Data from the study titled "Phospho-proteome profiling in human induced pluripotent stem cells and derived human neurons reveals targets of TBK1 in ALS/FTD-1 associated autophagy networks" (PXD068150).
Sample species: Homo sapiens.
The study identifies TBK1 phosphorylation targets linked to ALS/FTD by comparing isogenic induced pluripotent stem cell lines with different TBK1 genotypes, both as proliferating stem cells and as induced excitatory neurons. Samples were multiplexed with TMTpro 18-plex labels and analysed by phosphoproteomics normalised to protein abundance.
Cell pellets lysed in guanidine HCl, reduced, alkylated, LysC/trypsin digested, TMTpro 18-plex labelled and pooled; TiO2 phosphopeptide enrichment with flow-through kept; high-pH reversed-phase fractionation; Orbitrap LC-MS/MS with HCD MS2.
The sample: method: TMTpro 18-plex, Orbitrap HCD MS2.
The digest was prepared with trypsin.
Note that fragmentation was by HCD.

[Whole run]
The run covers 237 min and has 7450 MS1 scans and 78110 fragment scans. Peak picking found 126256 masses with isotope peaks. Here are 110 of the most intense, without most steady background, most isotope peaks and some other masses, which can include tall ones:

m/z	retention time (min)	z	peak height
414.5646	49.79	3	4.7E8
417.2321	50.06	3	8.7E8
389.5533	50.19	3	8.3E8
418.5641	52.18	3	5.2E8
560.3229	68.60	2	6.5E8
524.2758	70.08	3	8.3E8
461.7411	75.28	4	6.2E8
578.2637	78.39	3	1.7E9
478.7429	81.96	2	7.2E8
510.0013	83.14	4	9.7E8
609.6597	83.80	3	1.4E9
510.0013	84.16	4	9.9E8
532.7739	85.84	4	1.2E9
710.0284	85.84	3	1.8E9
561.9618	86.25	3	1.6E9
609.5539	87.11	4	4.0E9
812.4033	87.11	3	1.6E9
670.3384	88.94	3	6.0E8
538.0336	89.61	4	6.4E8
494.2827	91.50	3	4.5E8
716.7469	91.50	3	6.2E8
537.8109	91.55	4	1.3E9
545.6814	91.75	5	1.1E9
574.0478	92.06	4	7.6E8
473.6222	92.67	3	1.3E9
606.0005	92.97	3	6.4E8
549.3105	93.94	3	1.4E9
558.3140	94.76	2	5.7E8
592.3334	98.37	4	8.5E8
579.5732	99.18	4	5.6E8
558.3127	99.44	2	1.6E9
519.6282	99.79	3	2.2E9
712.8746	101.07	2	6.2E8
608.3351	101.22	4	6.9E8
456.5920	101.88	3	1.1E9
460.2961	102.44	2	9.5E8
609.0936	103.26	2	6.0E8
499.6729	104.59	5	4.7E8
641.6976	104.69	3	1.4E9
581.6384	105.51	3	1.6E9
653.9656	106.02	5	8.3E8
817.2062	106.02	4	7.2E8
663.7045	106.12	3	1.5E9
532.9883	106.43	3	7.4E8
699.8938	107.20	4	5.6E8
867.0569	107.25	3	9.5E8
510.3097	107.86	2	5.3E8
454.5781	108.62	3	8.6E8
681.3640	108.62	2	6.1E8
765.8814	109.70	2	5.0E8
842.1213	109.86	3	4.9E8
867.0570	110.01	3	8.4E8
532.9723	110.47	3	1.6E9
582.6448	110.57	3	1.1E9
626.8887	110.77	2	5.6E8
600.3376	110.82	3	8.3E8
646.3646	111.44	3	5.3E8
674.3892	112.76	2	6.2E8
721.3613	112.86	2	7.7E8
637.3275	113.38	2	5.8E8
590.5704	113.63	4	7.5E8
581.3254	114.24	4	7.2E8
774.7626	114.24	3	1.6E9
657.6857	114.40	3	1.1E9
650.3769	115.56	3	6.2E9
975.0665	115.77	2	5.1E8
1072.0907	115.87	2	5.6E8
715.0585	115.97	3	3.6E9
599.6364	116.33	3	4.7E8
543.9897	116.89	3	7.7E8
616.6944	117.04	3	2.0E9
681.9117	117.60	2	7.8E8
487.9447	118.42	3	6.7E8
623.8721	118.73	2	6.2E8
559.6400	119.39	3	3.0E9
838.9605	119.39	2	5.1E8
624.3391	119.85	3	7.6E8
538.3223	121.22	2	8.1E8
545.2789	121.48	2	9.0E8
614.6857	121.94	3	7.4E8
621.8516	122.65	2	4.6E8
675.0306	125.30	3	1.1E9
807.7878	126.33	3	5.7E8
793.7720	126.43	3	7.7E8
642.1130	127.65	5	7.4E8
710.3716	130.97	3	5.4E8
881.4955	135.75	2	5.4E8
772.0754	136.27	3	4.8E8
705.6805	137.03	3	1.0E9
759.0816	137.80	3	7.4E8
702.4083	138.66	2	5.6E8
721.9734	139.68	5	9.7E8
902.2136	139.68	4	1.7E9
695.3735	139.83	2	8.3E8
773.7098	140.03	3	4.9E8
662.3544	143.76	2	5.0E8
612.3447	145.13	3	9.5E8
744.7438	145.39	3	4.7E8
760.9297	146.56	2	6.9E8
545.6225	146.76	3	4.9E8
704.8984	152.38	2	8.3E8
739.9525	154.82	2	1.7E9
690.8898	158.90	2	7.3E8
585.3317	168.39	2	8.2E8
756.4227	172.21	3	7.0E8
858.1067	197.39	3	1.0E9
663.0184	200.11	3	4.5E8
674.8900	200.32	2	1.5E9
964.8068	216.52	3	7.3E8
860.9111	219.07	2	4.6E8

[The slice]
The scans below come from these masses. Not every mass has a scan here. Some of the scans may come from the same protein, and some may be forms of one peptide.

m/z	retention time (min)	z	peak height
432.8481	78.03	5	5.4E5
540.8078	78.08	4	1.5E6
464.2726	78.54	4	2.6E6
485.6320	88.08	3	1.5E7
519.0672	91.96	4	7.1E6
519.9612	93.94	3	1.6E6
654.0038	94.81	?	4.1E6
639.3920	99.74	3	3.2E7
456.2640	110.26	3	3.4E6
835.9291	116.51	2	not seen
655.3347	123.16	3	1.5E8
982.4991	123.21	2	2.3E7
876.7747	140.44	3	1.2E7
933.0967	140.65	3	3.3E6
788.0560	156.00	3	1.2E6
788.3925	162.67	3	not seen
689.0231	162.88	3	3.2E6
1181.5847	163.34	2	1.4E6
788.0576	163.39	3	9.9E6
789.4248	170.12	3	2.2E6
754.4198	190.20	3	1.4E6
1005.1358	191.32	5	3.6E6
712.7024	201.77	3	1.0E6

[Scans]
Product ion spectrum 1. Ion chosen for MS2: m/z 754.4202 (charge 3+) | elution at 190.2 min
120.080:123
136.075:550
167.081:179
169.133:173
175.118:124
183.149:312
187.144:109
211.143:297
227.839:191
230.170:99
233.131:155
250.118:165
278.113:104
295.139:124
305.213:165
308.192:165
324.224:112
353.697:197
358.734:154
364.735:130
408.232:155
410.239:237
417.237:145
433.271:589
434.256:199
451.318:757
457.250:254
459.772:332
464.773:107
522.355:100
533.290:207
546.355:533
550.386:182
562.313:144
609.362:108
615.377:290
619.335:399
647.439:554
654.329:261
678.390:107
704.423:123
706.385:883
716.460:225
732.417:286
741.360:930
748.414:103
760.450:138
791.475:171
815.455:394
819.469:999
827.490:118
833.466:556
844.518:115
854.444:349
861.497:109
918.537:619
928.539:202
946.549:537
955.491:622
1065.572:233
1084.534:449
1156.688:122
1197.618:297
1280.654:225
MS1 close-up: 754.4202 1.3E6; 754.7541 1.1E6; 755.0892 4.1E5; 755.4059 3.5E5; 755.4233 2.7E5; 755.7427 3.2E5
Peak identities: y1 = 451.318, y2 = 550.386, y3 = 647.439, y3 2+ = 324.224, b1 = 434.256, b2 = 562.313, b3 = 619.335, b4 = 732.417, b5 = 833.466, b6 = 946.549, b8 = 1156.688, y4-H3PO4 = 716.460, y4-H3PO4 2+ = 358.734, y5-H3PO4 = 844.518, y8-H3PO4 2+ = 609.362, y9-NH3 2+ = 706.385, b5-H2O = 815.455, b6-H2O = 928.539, a4 = 704.423, parent-H2O 3+ = 748.414, imm. Y = 136.075, whole tag = 305.213
ID: (tmtpro)-EQGLTLPLYQS(ph)PVK(tmtpro)
Estimated confidence: 0.99
From: Breast cancer type 2 susceptibility protein (BRCA2, P51587)

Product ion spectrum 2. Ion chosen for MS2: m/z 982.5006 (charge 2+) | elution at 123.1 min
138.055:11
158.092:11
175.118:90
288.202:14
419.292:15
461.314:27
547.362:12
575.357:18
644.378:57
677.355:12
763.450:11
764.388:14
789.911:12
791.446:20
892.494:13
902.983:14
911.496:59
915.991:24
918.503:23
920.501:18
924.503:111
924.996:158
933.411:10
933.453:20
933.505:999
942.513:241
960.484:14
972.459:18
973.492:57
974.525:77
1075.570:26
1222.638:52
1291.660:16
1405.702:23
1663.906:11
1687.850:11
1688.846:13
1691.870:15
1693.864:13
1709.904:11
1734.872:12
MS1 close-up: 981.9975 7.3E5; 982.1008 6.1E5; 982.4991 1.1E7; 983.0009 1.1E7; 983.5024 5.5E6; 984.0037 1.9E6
Peak identities: y1 = 175.118, y2 = 288.202, y6 = 677.355, y7 = 764.388, y9 = 974.525, y10 = 1075.570, y11 = 1222.638, b1 = 461.314, b2 = 575.357, y1-NH3 = 158.092, y12-H3PO4 = 1291.660, y13-H3PO4 = 1405.702, b3-H3PO4 = 644.378, b4-H3PO4 = 791.446, b5-H3PO4 = 892.494, b5-H2O = 972.459, b12-H3PO4 2+ = 789.911, a2 = 547.362, parent-H3PO4 2+ = 933.505, parent-H2O 2+ = 973.492
ID: (tmtpro)-RNS(ph)FTPLSSSNTIR
Estimated confidence: 0.99
From: 6-phosphofructo-2-kinase/fructose-2,6-bisphosphatase 2 (PFKFB2, O60825)

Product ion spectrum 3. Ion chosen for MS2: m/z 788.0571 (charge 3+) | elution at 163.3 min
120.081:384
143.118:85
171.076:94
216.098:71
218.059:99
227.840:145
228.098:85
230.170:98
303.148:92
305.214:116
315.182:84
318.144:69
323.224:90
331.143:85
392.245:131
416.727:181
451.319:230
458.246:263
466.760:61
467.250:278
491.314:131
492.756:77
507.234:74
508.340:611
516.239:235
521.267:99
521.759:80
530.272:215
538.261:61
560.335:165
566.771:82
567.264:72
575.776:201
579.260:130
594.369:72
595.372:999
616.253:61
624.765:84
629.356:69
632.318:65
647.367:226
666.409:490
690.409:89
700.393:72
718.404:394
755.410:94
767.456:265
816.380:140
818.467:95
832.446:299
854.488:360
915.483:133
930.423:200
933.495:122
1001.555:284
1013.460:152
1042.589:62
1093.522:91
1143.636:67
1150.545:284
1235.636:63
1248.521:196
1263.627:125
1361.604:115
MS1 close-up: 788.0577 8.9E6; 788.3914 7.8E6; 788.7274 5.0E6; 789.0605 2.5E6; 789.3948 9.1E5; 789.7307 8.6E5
Peak identities: y1 = 451.319, y2 = 508.340, y3 = 595.372, y4 = 666.409, y5 = 767.456, y6 = 854.488, y7 = 1001.555, b1 = 392.245, b2 = 491.314, b5 = 816.380, b6 = 930.423, b9 = 1248.521, b10 = 1361.604, b3-H3PO4 = 560.335, b4-H3PO4 = 647.367, b5-H3PO4 = 718.404, b6-H3PO4 = 832.446, b7-H3PO4 = 933.495, b7-H2O = 1013.460, b8-H3PO4 = 1093.522, b9-H3PO4 = 1150.545, b10-H3PO4 = 1263.627, internal NT = 216.098, internal C(cam)G = 218.059, internal C(cam)GI = 331.143, imm. F = 120.081, whole tag = 305.214
ID: (tmtpro)-SVS(ph)SANTC(cam)GIFSTASGK(tmtpro)
Estimated confidence: 0.75
Also possible: (tmtpro)-SVSS(ph)ANTC(cam)GIFSTASGK(tmtpro) (0.20)
The doubt is over which residue is modified.
From: Breast cancer type 2 susceptibility protein (BRCA2, P51587)

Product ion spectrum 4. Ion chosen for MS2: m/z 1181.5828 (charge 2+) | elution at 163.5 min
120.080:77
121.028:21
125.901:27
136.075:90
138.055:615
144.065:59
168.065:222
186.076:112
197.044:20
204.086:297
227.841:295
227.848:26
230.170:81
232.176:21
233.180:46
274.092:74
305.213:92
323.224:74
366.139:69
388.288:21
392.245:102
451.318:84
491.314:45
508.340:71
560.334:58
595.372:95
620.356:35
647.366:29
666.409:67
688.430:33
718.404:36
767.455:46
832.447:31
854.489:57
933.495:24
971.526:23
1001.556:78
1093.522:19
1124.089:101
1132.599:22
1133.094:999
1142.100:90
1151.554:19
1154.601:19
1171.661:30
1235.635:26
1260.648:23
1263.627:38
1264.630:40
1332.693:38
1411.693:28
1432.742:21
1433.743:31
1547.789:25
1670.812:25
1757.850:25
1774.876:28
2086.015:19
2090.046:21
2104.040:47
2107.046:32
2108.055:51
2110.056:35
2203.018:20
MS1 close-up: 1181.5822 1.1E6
Peak identities: y1 = 451.318, y2 = 508.340, y3 = 595.372, y4 = 666.409, y5 = 767.455, y6 = 854.489, y7 = 1001.556, y9 = 1171.661, y11 = 1432.742, b1 = 392.245, b2 = 491.314, b3-H3PO4 = 560.334, b4-H3PO4 = 647.366, b5-H3PO4 = 718.404, b6-H3PO4 = 832.447, b7-H3PO4 = 933.495, b8-H3PO4 = 1093.522, b10-H3PO4 = 1263.627, parent-H3PO4 2+ = 1132.599, imm. F = 120.080, whole tag = 305.213, b10-H3PO4 M+1 = 1264.630, y11 M+1 = 1433.743
ID: (tmtpro)-SVS(ph)SANTC(cam)GIFSTASGK(tmtpro)
Estimated confidence: 0.80
Also possible: (tmtpro)-SVSS(ph)ANTC(cam)GIFSTASGK(tmtpro) (0.20)
The doubt is over which residue is modified.
From: Breast cancer type 2 susceptibility protein (BRCA2, P51587)

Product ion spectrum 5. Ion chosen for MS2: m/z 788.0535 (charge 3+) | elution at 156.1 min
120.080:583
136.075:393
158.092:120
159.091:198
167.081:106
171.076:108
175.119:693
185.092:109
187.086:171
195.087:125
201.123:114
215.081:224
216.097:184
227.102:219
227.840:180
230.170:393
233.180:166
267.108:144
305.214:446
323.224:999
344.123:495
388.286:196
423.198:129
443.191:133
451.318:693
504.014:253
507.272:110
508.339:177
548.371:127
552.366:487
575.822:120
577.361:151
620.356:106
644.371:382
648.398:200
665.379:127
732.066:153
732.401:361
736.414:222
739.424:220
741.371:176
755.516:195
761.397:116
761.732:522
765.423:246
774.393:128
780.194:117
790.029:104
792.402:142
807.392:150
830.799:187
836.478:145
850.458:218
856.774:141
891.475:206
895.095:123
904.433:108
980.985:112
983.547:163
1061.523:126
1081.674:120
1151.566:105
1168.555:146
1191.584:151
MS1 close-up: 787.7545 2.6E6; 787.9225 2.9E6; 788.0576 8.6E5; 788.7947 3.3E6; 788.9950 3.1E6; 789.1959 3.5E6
Peak identities: y1 = 451.318, y2 = 508.339, b4 = 665.379, b5 = 736.414, b6 = 850.458, b9 = 1168.555, y3-H3PO4 = 577.361, y4-H3PO4 = 648.398, y6-H3PO4 = 836.478, y7-H3PO4 = 983.547, imm. F = 120.080, whole tag = 305.214
ID: (tmtpro)-SVSSANTC(cam)GIFSTAS(ph)GK(tmtpro)
Estimated confidence: 0.85
From: Breast cancer type 2 susceptibility protein (BRCA2, P51587)

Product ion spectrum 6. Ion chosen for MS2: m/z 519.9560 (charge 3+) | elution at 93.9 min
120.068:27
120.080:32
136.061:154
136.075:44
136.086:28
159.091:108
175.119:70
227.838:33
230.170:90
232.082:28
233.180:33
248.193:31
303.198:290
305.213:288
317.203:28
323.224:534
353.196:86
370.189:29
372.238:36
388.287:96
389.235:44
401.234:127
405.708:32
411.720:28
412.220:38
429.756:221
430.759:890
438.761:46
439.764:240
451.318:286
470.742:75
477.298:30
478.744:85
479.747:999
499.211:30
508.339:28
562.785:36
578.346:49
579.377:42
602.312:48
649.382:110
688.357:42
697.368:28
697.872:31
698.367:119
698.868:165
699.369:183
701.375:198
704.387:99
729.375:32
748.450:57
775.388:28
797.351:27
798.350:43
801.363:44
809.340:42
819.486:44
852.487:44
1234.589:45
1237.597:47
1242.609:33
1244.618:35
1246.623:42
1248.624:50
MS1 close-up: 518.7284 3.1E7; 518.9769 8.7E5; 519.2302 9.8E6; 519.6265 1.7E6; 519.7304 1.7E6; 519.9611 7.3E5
Peak identities: y1 = 451.318, y2 = 602.312, y3 2+ = 370.189, y4 2+ = 405.708, b2 = 477.298, b3 = 578.346, b4 = 649.382, b5 = 748.450, b6 = 819.486, whole tag = 305.213
ID: (tmtpro)-TATAVAHC(triox)K(tmtpro)
Estimated confidence: 0.40
From: Small ribosomal subunit protein uS9 (RPS16, P62249), if the peptide is right

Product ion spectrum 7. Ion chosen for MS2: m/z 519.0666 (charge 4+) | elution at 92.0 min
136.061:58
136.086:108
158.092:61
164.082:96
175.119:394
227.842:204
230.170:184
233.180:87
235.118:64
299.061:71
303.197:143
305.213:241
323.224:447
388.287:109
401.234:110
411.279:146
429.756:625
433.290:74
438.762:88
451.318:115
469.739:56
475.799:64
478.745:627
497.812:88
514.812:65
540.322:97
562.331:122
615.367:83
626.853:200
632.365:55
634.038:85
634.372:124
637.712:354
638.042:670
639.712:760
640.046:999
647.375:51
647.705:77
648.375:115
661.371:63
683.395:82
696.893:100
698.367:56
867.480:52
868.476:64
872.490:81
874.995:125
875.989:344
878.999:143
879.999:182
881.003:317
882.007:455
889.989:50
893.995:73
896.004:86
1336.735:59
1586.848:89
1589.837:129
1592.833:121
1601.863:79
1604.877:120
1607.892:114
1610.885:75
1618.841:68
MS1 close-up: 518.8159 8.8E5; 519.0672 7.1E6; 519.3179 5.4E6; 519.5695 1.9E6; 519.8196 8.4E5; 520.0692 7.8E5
Peak identities: y1 = 175.119, y4 2+ = 411.279, y5 2+ = 475.799, y6 2+ = 540.322, y8 = 1336.735, b2 2+ = 433.290, b3 2+ = 497.812, b4 2+ = 562.331, b5 2+ = 626.853, b6 2+ = 683.395, y1-NH3 = 158.092, parent-NH3 4+ = 514.812, whole tag = 305.213
ID: (tmtpro)-K(tmtpro)QEEELTK(tmtpro)R
Estimated confidence: 0.90
From: UBX domain-containing protein 4 (UBXN4, Q92575)

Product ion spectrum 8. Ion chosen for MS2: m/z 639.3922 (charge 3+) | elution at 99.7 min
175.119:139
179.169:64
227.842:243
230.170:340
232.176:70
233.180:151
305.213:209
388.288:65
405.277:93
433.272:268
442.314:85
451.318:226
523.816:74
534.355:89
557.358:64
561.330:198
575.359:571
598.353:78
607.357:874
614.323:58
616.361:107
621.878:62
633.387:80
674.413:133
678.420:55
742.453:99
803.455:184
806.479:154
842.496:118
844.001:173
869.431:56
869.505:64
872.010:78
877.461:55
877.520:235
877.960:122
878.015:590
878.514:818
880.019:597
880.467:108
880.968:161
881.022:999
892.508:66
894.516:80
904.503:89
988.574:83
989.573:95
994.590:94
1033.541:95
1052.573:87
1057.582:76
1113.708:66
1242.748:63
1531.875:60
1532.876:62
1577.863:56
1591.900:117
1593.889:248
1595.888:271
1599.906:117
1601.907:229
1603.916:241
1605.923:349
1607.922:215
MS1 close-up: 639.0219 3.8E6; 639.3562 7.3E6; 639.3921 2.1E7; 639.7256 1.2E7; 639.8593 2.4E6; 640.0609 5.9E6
Peak identities: y1 = 451.318, y2 2+ = 442.314, y4 = 1113.708, y4 2+ = 557.358, y5 = 1242.748, y5 2+ = 621.878, y6 2+ = 678.420, y7 2+ = 742.453, b1 = 433.272, b2 = 561.330, b3 = 674.413, b4 = 803.455, b5 = 904.503, b6 = 1033.541, a1 = 405.277, parent-H2O 3+ = 633.387, whole tag = 305.213
ID: (tmtpro)-QQLETEK(tmtpro)K(tmtpro)
Estimated confidence: 0.99
From: Ezrin (EZR, P15311)

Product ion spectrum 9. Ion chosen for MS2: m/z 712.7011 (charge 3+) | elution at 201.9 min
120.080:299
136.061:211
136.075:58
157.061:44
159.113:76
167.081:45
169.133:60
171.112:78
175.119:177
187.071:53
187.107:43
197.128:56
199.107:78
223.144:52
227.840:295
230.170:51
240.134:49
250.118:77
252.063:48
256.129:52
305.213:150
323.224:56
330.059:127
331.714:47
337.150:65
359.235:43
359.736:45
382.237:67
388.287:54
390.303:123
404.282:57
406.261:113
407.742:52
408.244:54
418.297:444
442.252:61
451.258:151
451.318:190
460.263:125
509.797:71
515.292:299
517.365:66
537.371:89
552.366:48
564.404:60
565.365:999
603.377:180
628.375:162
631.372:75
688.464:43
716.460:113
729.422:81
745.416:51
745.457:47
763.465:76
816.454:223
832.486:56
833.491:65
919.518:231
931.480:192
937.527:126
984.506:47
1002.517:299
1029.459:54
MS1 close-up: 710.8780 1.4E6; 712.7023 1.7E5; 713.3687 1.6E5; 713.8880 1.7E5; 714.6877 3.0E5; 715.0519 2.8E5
Peak identities: y1 = 175.119, y9 = 1029.459, b1 = 418.297, b2 = 565.365, b4 = 763.465, b6 = 937.527, y5-H3PO4 = 515.292, y6-H3PO4 = 628.375, y7-H3PO4 = 729.422, y8-H3PO4 = 816.454, y9-H3PO4 = 931.480, y10-H3PO4 = 1002.517, b4-H2O = 745.457, b5-H2O = 832.486, b6-H2O = 919.518, a1 = 390.303, a2 = 537.371, internal SV-CO = 159.113, internal VA = 171.112, internal AD = 187.071, internal SV = 187.107, internal PT = 199.107, imm. F = 120.080, whole tag = 305.213
ID: (tmtpro)-LFPTSSVADSTLGS(ph)LTR
Estimated confidence: 0.65
Also possible: (tmtpro)-LFPTSSVADSTLGSLT(ph)R (0.35)
The doubt is over which residue is modified.
From: Regulating synaptic membrane exocytosis protein 3 (RIMS3, Q9UJD0)

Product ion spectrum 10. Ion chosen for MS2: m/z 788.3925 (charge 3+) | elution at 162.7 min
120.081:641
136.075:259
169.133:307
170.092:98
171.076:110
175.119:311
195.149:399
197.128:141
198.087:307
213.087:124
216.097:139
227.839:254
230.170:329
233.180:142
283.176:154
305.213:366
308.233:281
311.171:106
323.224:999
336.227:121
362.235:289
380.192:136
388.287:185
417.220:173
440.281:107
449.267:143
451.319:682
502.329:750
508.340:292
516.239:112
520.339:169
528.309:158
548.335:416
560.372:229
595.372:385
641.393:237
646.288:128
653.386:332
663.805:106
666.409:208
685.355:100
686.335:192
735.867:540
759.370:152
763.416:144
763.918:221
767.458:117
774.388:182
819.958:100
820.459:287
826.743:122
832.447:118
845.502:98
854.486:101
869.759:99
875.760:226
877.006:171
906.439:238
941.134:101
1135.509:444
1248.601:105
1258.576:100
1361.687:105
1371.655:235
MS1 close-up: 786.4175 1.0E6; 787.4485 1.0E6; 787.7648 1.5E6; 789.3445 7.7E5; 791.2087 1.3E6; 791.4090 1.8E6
Peak identities: y1 = 451.319, y2 = 508.340, y3 = 595.372, y4 = 666.409, y5 = 767.458, y6 = 854.486, b6-H3PO4 = 832.447, imm. F = 120.081, whole tag = 305.213
ID: (tmtpro)-SVSS(ph)ANTC(cam)GIFSTASGK(tmtpro) via the M+1 peak
Estimated confidence: 0.45
Also possible: (tmtpro)-SVS(ph)SANTC(cam)GIFSTASGK(tmtpro) via the M+1 peak (0.35); (tmtpro)-S(ph)VSSANTC(cam)GIFSTASGK(tmtpro) via the M+1 peak (0.05)
The doubt is over which residue is modified.
From: Breast cancer type 2 susceptibility protein (BRCA2, P51587)

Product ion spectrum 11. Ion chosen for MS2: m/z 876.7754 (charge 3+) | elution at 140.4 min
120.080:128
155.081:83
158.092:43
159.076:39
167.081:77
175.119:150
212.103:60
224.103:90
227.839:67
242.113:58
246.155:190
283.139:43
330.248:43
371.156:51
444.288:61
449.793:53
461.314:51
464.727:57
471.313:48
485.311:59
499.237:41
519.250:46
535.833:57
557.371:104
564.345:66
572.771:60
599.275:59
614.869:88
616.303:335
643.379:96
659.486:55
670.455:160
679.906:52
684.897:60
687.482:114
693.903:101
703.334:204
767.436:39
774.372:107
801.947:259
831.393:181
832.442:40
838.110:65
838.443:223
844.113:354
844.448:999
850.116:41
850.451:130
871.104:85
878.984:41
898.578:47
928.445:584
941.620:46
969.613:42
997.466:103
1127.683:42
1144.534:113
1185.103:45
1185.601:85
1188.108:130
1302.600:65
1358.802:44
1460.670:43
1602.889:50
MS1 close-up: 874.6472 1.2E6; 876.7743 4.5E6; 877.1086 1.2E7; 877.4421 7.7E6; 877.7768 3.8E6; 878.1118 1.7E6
Peak identities: y1 = 175.119, y2 = 246.155, y5 = 519.250, y6 = 616.303, y7 = 703.334, y8 = 774.372, y9 = 831.393, y10 = 928.445, y10 2+ = 464.727, b1 = 461.314, b3 = 687.482, b5 = 898.578, b5 2+ = 449.793, b6 = 969.613, b6 2+ = 485.311, b7 2+ = 535.833, b8 = 1127.683, b8 2+ = 564.345, b9 2+ = 614.869, b10 2+ = 643.379, b11 2+ = 693.903, b12 2+ = 767.436, y1-NH3 = 158.092, y6-NH3 = 599.275, y11-H3PO4 = 997.466, y11-H3PO4 2+ = 499.237, y12-H3PO4 = 1144.534, y12-H3PO4 2+ = 572.771, y14-H3PO4 = 1302.600, y16-H3PO4 = 1460.670, b2-NH3 = 557.371, b3-NH3 = 670.455, b11-H2O 2+ = 684.897, b13-H3PO4 = 1602.889, b13-H3PO4 2+ = 801.947, b15-H3PO4 2+ = 878.984, a3 = 659.486, a6 = 941.620, parent-H3PO4 3+ = 844.113, parent-NH3 3+ = 871.104, internal PG = 155.081, internal TG = 159.076, internal PN = 212.103, internal SPG-H2O = 224.103, internal SPG = 242.113, internal PNA = 283.139, internal PGSE = 371.156, imm. F = 120.080, parent-H3PO4 3+ M+1 = 844.448
ID: (tmtpro)-RLIPNATGTGTFS(ph)PGASPGSEAR
Estimated confidence: 0.99
From: Serine/threonine-protein kinase N1 (PKN1, Q16512)

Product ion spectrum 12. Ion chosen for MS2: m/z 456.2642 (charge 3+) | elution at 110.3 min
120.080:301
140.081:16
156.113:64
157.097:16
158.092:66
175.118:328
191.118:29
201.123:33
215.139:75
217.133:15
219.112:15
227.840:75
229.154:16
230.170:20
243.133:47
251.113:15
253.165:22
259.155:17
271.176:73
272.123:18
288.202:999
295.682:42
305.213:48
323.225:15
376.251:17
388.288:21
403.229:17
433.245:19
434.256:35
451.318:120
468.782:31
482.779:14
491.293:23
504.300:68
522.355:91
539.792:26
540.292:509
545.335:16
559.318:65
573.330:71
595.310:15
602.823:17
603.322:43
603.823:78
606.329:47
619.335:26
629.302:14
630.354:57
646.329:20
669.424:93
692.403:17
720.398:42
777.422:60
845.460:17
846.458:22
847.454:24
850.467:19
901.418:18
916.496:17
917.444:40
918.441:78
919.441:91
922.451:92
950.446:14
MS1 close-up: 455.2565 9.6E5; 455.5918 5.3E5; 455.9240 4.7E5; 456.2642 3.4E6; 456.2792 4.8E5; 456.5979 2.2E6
Peak identities: y1 = 175.118, y2 = 288.202, y3 = 403.229, y5 = 559.318, y6 = 630.354, y7 = 777.422, b1 = 434.256, b2 2+ = 295.682, b5 2+ = 433.245, b6 2+ = 482.779, b7 2+ = 540.292, y1-NH3 = 158.092, y2-NH3 = 271.176, y8-NH3 = 916.496, b2-NH3 = 573.330, b3-NH3 = 720.398, internal GV = 157.097, internal FA-CO = 191.118, internal FA = 219.112, internal GVD = 272.123, imm. F = 120.080, whole tag = 305.213
ID: (tmtpro)-ERFAGVDIR
Estimated confidence: 0.99
From: Small ribosomal subunit protein uS9 (RPS16, P62249)

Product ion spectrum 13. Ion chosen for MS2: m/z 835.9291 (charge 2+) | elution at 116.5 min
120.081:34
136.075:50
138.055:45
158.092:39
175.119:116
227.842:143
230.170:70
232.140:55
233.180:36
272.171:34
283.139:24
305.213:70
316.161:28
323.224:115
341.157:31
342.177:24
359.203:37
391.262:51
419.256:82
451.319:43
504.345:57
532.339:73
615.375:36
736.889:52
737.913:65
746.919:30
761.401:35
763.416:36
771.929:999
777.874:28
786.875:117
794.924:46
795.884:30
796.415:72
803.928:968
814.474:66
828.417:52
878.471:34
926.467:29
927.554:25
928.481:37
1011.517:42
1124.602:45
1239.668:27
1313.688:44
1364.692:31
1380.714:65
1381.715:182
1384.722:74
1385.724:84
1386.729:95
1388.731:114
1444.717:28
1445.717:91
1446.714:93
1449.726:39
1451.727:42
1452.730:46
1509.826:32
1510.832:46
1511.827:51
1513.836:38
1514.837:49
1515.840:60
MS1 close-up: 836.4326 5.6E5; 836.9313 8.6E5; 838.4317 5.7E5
Peak identities: y1 = 175.119, b1 = 419.256, b2 = 532.339, b5 = 878.471, y1-NH3 = 158.092, y3-CH4SO = 359.203, y8-CH4SO = 928.481, b3-CH4SO = 615.375, b5-CH4SO = 814.474, b6-CH4SO = 927.554, a1 = 391.262, a2 = 504.345, parent-CH4SO 2+ = 803.928, whole tag = 305.213
ID: (tmtpro)-NLM(ox)AQLQETM(ox)R
Estimated confidence: 0.90
From: GTPase-activating protein and VPS9 domain-containing protein 1 (GAPVD1, Q14C86)

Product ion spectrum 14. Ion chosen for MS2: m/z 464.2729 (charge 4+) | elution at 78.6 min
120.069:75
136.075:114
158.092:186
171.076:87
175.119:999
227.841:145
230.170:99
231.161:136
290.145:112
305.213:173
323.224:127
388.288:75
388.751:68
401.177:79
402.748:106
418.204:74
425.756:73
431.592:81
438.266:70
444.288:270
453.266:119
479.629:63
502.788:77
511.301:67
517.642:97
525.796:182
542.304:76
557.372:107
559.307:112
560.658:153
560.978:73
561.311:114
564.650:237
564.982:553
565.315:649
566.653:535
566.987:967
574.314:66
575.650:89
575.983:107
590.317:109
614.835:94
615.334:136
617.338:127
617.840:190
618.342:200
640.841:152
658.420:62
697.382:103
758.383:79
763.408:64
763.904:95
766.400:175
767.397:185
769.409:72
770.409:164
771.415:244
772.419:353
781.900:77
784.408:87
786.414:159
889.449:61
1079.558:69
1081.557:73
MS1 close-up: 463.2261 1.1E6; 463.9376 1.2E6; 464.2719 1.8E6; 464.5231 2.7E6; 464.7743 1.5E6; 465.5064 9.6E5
Peak identities: y1 = 175.119, y3 = 418.204, y4 2+ = 425.756, y6 2+ = 525.796, y7 2+ = 590.317, y8 2+ = 640.841, y9 2+ = 697.382, b1 2+ = 231.161, b4 2+ = 402.748, b5 2+ = 438.266, b6 2+ = 502.788, b7 3+ = 479.629, b8 3+ = 517.642, b9 3+ = 560.658, y1-NH3 = 158.092, y3-NH3 = 401.177, b2-NH3 = 557.372, b3-NH3 = 658.420, whole tag = 305.213
ID: (tmtpro)-RITEAEK(tmtpro)NER
Estimated confidence: 0.99
From: Ezrin (EZR, P15311)

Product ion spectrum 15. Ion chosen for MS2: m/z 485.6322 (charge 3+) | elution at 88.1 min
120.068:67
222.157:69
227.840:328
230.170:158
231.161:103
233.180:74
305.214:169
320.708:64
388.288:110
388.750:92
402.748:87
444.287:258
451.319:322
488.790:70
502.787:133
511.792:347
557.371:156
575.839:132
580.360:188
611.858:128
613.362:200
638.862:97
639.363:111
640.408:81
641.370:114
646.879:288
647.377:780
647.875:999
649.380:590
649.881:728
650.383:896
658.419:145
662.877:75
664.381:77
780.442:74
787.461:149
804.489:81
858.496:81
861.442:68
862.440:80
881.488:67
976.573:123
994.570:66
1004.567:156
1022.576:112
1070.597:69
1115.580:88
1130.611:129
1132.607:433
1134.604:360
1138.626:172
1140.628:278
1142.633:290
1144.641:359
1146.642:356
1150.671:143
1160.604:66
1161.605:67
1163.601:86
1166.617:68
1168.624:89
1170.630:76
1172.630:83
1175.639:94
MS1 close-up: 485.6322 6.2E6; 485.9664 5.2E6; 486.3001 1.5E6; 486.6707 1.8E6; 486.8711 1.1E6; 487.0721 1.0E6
Compared with scan 14, the neutral mass is about 399.19 Da lighter. Recurring here: scan 14's b1 2+, b4 2+ and b6 2+.
Peak identities: y1 = 451.319, y2 = 580.360, y4 = 780.442, y5 = 881.488, y6 = 994.570, b1 2+ = 231.161, b4 = 804.489, b4 2+ = 402.748, b6 = 1004.567, b6 2+ = 502.787, y6-H2O 2+ = 488.790, b2-NH3 = 557.371, b3-NH3 = 658.419, b4-NH3 = 787.461, b5-NH3 = 858.496, a6 = 976.573, whole tag = 305.214
ID: (tmtpro)-RITEAEK(tmtpro)
Estimated confidence: 0.99
From: Ezrin (EZR, P15311)

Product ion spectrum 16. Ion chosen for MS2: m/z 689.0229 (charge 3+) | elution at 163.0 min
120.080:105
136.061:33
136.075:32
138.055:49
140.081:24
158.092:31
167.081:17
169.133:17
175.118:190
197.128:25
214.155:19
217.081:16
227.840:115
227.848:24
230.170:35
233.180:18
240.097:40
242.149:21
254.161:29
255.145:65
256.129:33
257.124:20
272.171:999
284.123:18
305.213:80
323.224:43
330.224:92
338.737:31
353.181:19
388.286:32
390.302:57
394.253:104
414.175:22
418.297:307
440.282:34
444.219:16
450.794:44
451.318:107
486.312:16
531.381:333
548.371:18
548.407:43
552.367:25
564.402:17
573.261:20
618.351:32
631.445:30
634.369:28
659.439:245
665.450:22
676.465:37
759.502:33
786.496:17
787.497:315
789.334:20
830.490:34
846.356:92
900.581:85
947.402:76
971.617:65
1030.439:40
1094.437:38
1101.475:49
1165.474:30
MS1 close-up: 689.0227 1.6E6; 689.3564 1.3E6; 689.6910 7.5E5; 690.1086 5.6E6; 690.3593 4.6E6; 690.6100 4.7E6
Peak identities: y1 = 175.118, y2 = 272.171, y4 = 444.219, y5 = 573.261, y7 = 789.334, y8 = 846.356, y9 = 947.402, y10 = 1094.437, y11 = 1165.474, b1 = 418.297, b2 = 531.381, b3 = 659.439, b4 = 787.497, b5 = 900.581, b6 = 971.617, y1-NH3 = 158.092, y2-H2O = 254.161, y2-NH3 = 255.145, y10-CH4SO = 1030.439, y11-CH4SO = 1101.475, a1 = 390.302, a3 = 631.445, a4 = 759.502, internal LQ-CO = 214.155, internal SE = 217.081, internal LQ = 242.149, internal QQ = 257.124, whole tag = 305.213
ID: (tmtpro)-LLQQLAM(ox)TGSEEGDPR
Estimated confidence: 0.99
From: GTPase-activating protein and VPS9 domain-containing protein 1 (GAPVD1, Q14C86)

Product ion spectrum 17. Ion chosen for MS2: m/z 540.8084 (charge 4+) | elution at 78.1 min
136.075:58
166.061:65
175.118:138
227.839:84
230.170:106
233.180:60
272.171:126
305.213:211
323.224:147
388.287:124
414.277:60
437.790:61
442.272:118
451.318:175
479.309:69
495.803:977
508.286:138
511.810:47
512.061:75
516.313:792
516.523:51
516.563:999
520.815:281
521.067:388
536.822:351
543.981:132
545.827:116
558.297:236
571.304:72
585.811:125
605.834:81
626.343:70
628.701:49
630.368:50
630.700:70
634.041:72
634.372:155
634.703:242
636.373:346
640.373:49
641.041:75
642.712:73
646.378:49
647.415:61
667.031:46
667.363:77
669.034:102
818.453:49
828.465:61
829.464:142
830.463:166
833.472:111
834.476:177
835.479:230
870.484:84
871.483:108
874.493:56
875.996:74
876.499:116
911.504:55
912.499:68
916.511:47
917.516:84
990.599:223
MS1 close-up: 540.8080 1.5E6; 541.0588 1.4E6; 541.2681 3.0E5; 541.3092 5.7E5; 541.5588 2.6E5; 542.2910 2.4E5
Peak identities: y1 = 451.318, y7 = 990.599, y7 2+ = 495.803, b1 = 442.272, b2 2+ = 437.790, b4 2+ = 585.811, y3-NH3 = 647.415, b3-H3PO4 2+ = 479.309, b4-H3PO4 2+ = 536.822, a1 = 414.277, parent-H3PO4 4+ = 516.313, whole tag = 305.213, parent-H3PO4 4+ M+1 = 516.563
ID: (tmtpro)-HK(tmtpro)T(ph)DPSAAGRK(tmtpro)
Estimated confidence: 0.98
From: E1A-binding protein p400 (EP400, Q96L91)

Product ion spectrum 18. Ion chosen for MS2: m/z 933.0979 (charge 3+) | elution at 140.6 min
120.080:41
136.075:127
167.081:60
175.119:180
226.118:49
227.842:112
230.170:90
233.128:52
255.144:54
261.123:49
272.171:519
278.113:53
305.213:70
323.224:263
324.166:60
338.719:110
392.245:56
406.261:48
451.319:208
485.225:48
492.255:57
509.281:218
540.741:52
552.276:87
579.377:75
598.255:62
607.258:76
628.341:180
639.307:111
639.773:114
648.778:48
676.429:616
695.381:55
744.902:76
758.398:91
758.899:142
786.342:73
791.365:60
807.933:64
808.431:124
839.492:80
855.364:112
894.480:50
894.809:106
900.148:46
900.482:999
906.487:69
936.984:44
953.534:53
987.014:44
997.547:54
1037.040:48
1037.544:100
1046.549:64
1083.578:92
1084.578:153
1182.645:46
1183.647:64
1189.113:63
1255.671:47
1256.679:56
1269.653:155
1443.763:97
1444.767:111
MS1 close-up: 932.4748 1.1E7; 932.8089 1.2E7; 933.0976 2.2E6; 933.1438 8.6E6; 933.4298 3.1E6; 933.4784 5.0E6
Peak identities: y1 = 451.319, y2 = 579.377, y3 = 676.429, y3 2+ = 338.719, y4 = 839.492, y5 = 953.534, b1 = 392.245, b2 = 552.276, b3 = 639.307, b4 = 786.342, b5-H3PO4 = 855.364, imm. Y = 136.075, whole tag = 305.213
ID: (tmtpro)-SC(cam)SM(ox)S(ph)PQDTVTSYNYPQK(tmtpro)
Estimated confidence: 0.98
From: UDP-N-acetylglucosamine transferase subunit ALG13 (ALG13, Q9NP73)

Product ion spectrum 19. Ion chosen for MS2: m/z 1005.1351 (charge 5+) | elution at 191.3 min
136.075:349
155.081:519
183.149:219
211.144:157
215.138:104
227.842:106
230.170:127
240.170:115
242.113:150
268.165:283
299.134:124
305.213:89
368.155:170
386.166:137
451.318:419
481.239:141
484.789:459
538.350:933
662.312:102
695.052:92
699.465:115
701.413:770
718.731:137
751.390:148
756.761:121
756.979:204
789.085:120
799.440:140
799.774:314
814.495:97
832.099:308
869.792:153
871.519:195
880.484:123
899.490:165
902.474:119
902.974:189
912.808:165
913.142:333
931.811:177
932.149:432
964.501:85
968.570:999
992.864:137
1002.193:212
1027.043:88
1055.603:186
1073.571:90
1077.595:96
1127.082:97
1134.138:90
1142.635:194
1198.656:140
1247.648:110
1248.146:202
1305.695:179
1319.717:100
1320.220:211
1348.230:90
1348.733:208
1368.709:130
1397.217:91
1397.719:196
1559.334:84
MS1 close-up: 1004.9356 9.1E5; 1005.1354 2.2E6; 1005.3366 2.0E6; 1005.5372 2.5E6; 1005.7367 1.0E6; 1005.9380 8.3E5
Peak identities: y1 = 451.318, y2 = 538.350, y3 = 701.413, y4 = 814.495, y5 = 871.519, y6 = 968.570, y6 2+ = 484.789, y7 = 1055.603, y8 = 1142.635, y9 = 1305.695, y15 2+ = 902.474, b4 2+ = 699.465, b5 2+ = 756.979, b11 3+ = 751.390, b12 3+ = 789.085, b13 2+ = 1247.648, b13 3+ = 832.099, b14 3+ = 869.792, b15 2+ = 1368.709, b15 3+ = 912.808, b16 2+ = 1397.217, b16 3+ = 931.811, b11-H3PO4 2+ = 1077.595, b12-H3PO4 2+ = 1134.138, b13-H3PO4 2+ = 1198.656, b15-H3PO4 2+ = 1319.717, b16-H3PO4 2+ = 1348.230, internal GP = 155.081, internal PL-CO = 183.149, internal PL = 211.144, internal IT = 215.138, internal PGS = 242.113, internal GPL = 268.165, internal PGSG = 299.134, internal PGSGS = 386.166, imm. Y = 136.075, whole tag = 305.213, y15 2+ M+1 = 902.974, b15 3+ M+1 = 913.142, b16 3+ M+1 = 932.149, b13 2+ M+1 = 1248.146, b15-H3PO4 2+ M+1 = 1320.220, b16-H3PO4 2+ M+1 = 1348.733, b16 2+ M+1 = 1397.719
ID: (tmtpro)-K(tmtpro)K(tmtpro)LDDQS(ph)EDEALELEGPLITPGSGSIYSSPGLYSK(tmtpro) via the M+1 peak
Estimated confidence: 0.99
From: Fermitin family homolog 2 (FERMT2, Q96AC1)

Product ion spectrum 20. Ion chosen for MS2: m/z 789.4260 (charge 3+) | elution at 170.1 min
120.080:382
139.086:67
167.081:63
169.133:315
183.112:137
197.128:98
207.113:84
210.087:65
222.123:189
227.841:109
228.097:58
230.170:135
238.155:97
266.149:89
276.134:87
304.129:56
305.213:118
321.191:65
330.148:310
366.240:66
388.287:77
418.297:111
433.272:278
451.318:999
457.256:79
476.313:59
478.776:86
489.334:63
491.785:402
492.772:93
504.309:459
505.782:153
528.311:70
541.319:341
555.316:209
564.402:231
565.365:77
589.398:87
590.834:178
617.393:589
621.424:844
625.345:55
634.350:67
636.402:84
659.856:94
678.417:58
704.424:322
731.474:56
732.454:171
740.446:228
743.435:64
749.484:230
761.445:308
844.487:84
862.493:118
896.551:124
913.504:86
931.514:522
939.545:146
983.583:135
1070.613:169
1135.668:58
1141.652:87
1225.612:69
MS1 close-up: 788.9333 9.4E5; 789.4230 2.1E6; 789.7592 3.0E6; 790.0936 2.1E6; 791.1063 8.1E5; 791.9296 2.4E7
Peak identities: y1 = 451.318, y2 = 564.402, y3 = 621.424, y4 = 749.484, y5 = 896.551, y6 = 983.583, y7 = 1070.613, y8 = 1141.652, b1 = 433.272, b2 = 504.309, b3 = 617.393, b4 = 704.424, b5 = 761.445, b6 = 862.493, b9 = 1225.612, y4-H2O = 731.474, y4-NH3 = 732.454, b5-H2O = 743.435, b6-H2O = 844.487, b7-H3PO4 = 931.514, a2 = 476.313, a3 = 589.398, internal PV-CO = 169.133, internal PV = 197.128, internal FQ = 276.134, imm. F = 120.080, whole tag = 305.213
ID: (tmtpro)-QAISGTS(ph)PVASSFQGIK(tmtpro)
Estimated confidence: 0.98
From: Breast cancer type 2 susceptibility protein (BRCA2, P51587)

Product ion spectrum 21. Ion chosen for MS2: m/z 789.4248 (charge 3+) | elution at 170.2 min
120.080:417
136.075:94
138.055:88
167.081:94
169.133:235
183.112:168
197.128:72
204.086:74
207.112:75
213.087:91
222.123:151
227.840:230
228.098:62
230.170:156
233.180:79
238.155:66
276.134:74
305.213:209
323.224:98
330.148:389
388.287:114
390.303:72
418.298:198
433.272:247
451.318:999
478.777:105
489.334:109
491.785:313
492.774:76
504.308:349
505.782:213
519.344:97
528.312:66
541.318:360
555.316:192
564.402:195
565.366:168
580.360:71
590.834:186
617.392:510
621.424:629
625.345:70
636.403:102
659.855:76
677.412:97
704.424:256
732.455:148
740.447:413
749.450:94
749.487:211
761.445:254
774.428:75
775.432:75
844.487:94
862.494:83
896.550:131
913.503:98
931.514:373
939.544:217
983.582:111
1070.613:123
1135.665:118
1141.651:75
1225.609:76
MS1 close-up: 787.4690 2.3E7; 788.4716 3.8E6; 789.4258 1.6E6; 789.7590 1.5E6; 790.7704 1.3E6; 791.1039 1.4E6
The same precursor as scan 20 and at about the same time. Recurring here: scan 20's y1, y2, y3, y4, y5, y6, y7 and y8.
Peak identities: y1 = 451.318, y2 = 564.402, y3 = 621.424, y4 = 749.487, y5 = 896.550, y6 = 983.582, y7 = 1070.613, y8 = 1141.651, b1 = 433.272, b2 = 504.308, b3 = 617.392, b4 = 704.424, b5 = 761.445, b6 = 862.494, b9 = 1225.609, y4-NH3 = 732.455, b6-H2O = 844.487, b7-H3PO4 = 931.514, internal PV-CO = 169.133, internal PV = 197.128, internal FQ = 276.134, imm. F = 120.080, whole tag = 305.213
ID: (tmtpro)-QAISGTS(ph)PVASSFQGIK(tmtpro)
Estimated confidence: 0.98
From: Breast cancer type 2 susceptibility protein (BRCA2, P51587)

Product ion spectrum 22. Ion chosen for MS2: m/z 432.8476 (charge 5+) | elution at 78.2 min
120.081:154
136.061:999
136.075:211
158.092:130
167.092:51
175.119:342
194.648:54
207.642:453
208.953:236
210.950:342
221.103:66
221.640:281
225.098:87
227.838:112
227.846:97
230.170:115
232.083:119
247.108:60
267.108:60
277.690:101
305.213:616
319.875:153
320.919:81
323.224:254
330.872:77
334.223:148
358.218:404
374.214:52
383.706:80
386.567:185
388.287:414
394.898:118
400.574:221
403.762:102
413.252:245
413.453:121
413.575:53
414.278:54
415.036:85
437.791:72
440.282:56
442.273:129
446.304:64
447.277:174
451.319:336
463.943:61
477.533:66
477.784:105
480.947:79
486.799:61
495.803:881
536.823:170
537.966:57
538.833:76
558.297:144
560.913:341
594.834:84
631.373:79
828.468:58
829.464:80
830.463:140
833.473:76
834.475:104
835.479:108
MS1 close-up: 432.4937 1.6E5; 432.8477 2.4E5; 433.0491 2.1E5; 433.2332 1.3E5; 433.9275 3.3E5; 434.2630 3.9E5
The same neutral mass as scan 17, at another charge and at about the same time. Shared peaks include that scan's b1, b2 2+, y1 and y7 2+.
Peak identities: y1 = 451.319, y5 2+ = 403.762, y6 2+ = 447.277, y7 2+ = 495.803, y7 3+ = 330.872, b1 = 442.273, b1 2+ = 221.640, b2 2+ = 437.791, y7-H2O 2+ = 486.799, y9-H3PO4 2+ = 594.834, b4-H3PO4 2+ = 536.823, a1 = 414.278, parent-H3PO4 5+ = 413.252, whole tag = 305.213, parent-H3PO4 5+ M+1 = 413.453
ID: (tmtpro)-HK(tmtpro)T(ph)DPSAAGRK(tmtpro)
Estimated confidence: 0.98
From: E1A-binding protein p400 (EP400, Q96L91)

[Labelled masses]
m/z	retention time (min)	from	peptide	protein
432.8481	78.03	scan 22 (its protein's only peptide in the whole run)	(tmtpro)-HK(tmtpro)T(ph)DPSAAGRK(tmtpro)	EP400 (rests on one peptide)
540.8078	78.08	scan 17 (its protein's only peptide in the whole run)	(tmtpro)-HK(tmtpro)T(ph)DPSAAGRK(tmtpro)	EP400 (rests on one peptide)
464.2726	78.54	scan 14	(tmtpro)-RITEAEK(tmtpro)NER	EZR
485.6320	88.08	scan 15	(tmtpro)-RITEAEK(tmtpro)	EZR
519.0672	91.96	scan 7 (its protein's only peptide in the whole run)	(tmtpro)-K(tmtpro)QEEELTK(tmtpro)R	UBXN4 (rests on one peptide)
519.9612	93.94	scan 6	(tmtpro)-TATAVAHC(triox)K(tmtpro) (only a guess)	RPS16, if the peptide is right
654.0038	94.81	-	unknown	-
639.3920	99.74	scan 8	(tmtpro)-QQLETEK(tmtpro)K(tmtpro)	EZR
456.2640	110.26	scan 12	(tmtpro)-ERFAGVDIR	RPS16
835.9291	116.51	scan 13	(tmtpro)-NLM(ox)AQLQETM(ox)R	GAPVD1
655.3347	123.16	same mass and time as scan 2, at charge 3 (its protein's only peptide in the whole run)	(tmtpro)-RNS(ph)FTPLSSSNTIR	PFKFB2 (rests on one peptide)
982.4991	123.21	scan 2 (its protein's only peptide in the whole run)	(tmtpro)-RNS(ph)FTPLSSSNTIR	PFKFB2 (rests on one peptide)
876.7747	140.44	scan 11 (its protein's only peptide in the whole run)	(tmtpro)-RLIPNATGTGTFS(ph)PGASPGSEAR	PKN1 (rests on one peptide)
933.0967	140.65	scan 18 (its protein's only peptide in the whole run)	(tmtpro)-SC(cam)SM(ox)S(ph)PQDTVTSYNYPQK(tmtpro)	ALG13 (rests on one peptide)
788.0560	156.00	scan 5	(tmtpro)-SVSSANTC(cam)GIFSTAS(ph)GK(tmtpro)	BRCA2
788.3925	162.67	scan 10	(tmtpro)-SVSS(ph)ANTC(cam)GIFSTASGK(tmtpro) via the M+1 peak (site uncertain)	BRCA2
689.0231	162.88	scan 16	(tmtpro)-LLQQLAM(ox)TGSEEGDPR	GAPVD1
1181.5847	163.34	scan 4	(tmtpro)-SVS(ph)SANTC(cam)GIFSTASGK(tmtpro) (site uncertain)	BRCA2
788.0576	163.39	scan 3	(tmtpro)-SVS(ph)SANTC(cam)GIFSTASGK(tmtpro) (site uncertain)	BRCA2
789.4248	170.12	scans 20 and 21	(tmtpro)-QAISGTS(ph)PVASSFQGIK(tmtpro)	BRCA2
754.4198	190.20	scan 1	(tmtpro)-EQGLTLPLYQS(ph)PVK(tmtpro)	BRCA2
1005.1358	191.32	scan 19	(tmtpro)-K(tmtpro)K(tmtpro)LDDQS(ph)EDEALELEGPLITPGSGSIYSSPGLYSK(tmtpro) via the M+1 peak	FERMT2
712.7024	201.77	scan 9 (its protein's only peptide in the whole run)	(tmtpro)-LFPTSSVADSTLGS(ph)LTR (site uncertain)	RIMS3 (rests on one peptide)

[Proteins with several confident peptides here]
- Scans 1, 3, 4, 5, 10, 20 and 21: 3 peptides of Breast cancer type 2 susceptibility protein (BRCA2, P51587). These scans cover residues 83-96, 486-502 and 1968-1984 of its 3418 residues.
- Scans 8, 14 and 15: 3 peptides of Ezrin (EZR, P15311). These scans cover residues 321-328 and 517-526 of its 586 residues.
- Scans 13 and 16: 2 peptides of GTPase-activating protein and VPS9 domain-containing protein 1 (GAPVD1, Q14C86). These scans cover residues 347-362 and 1176-1186 of its 1478 residues.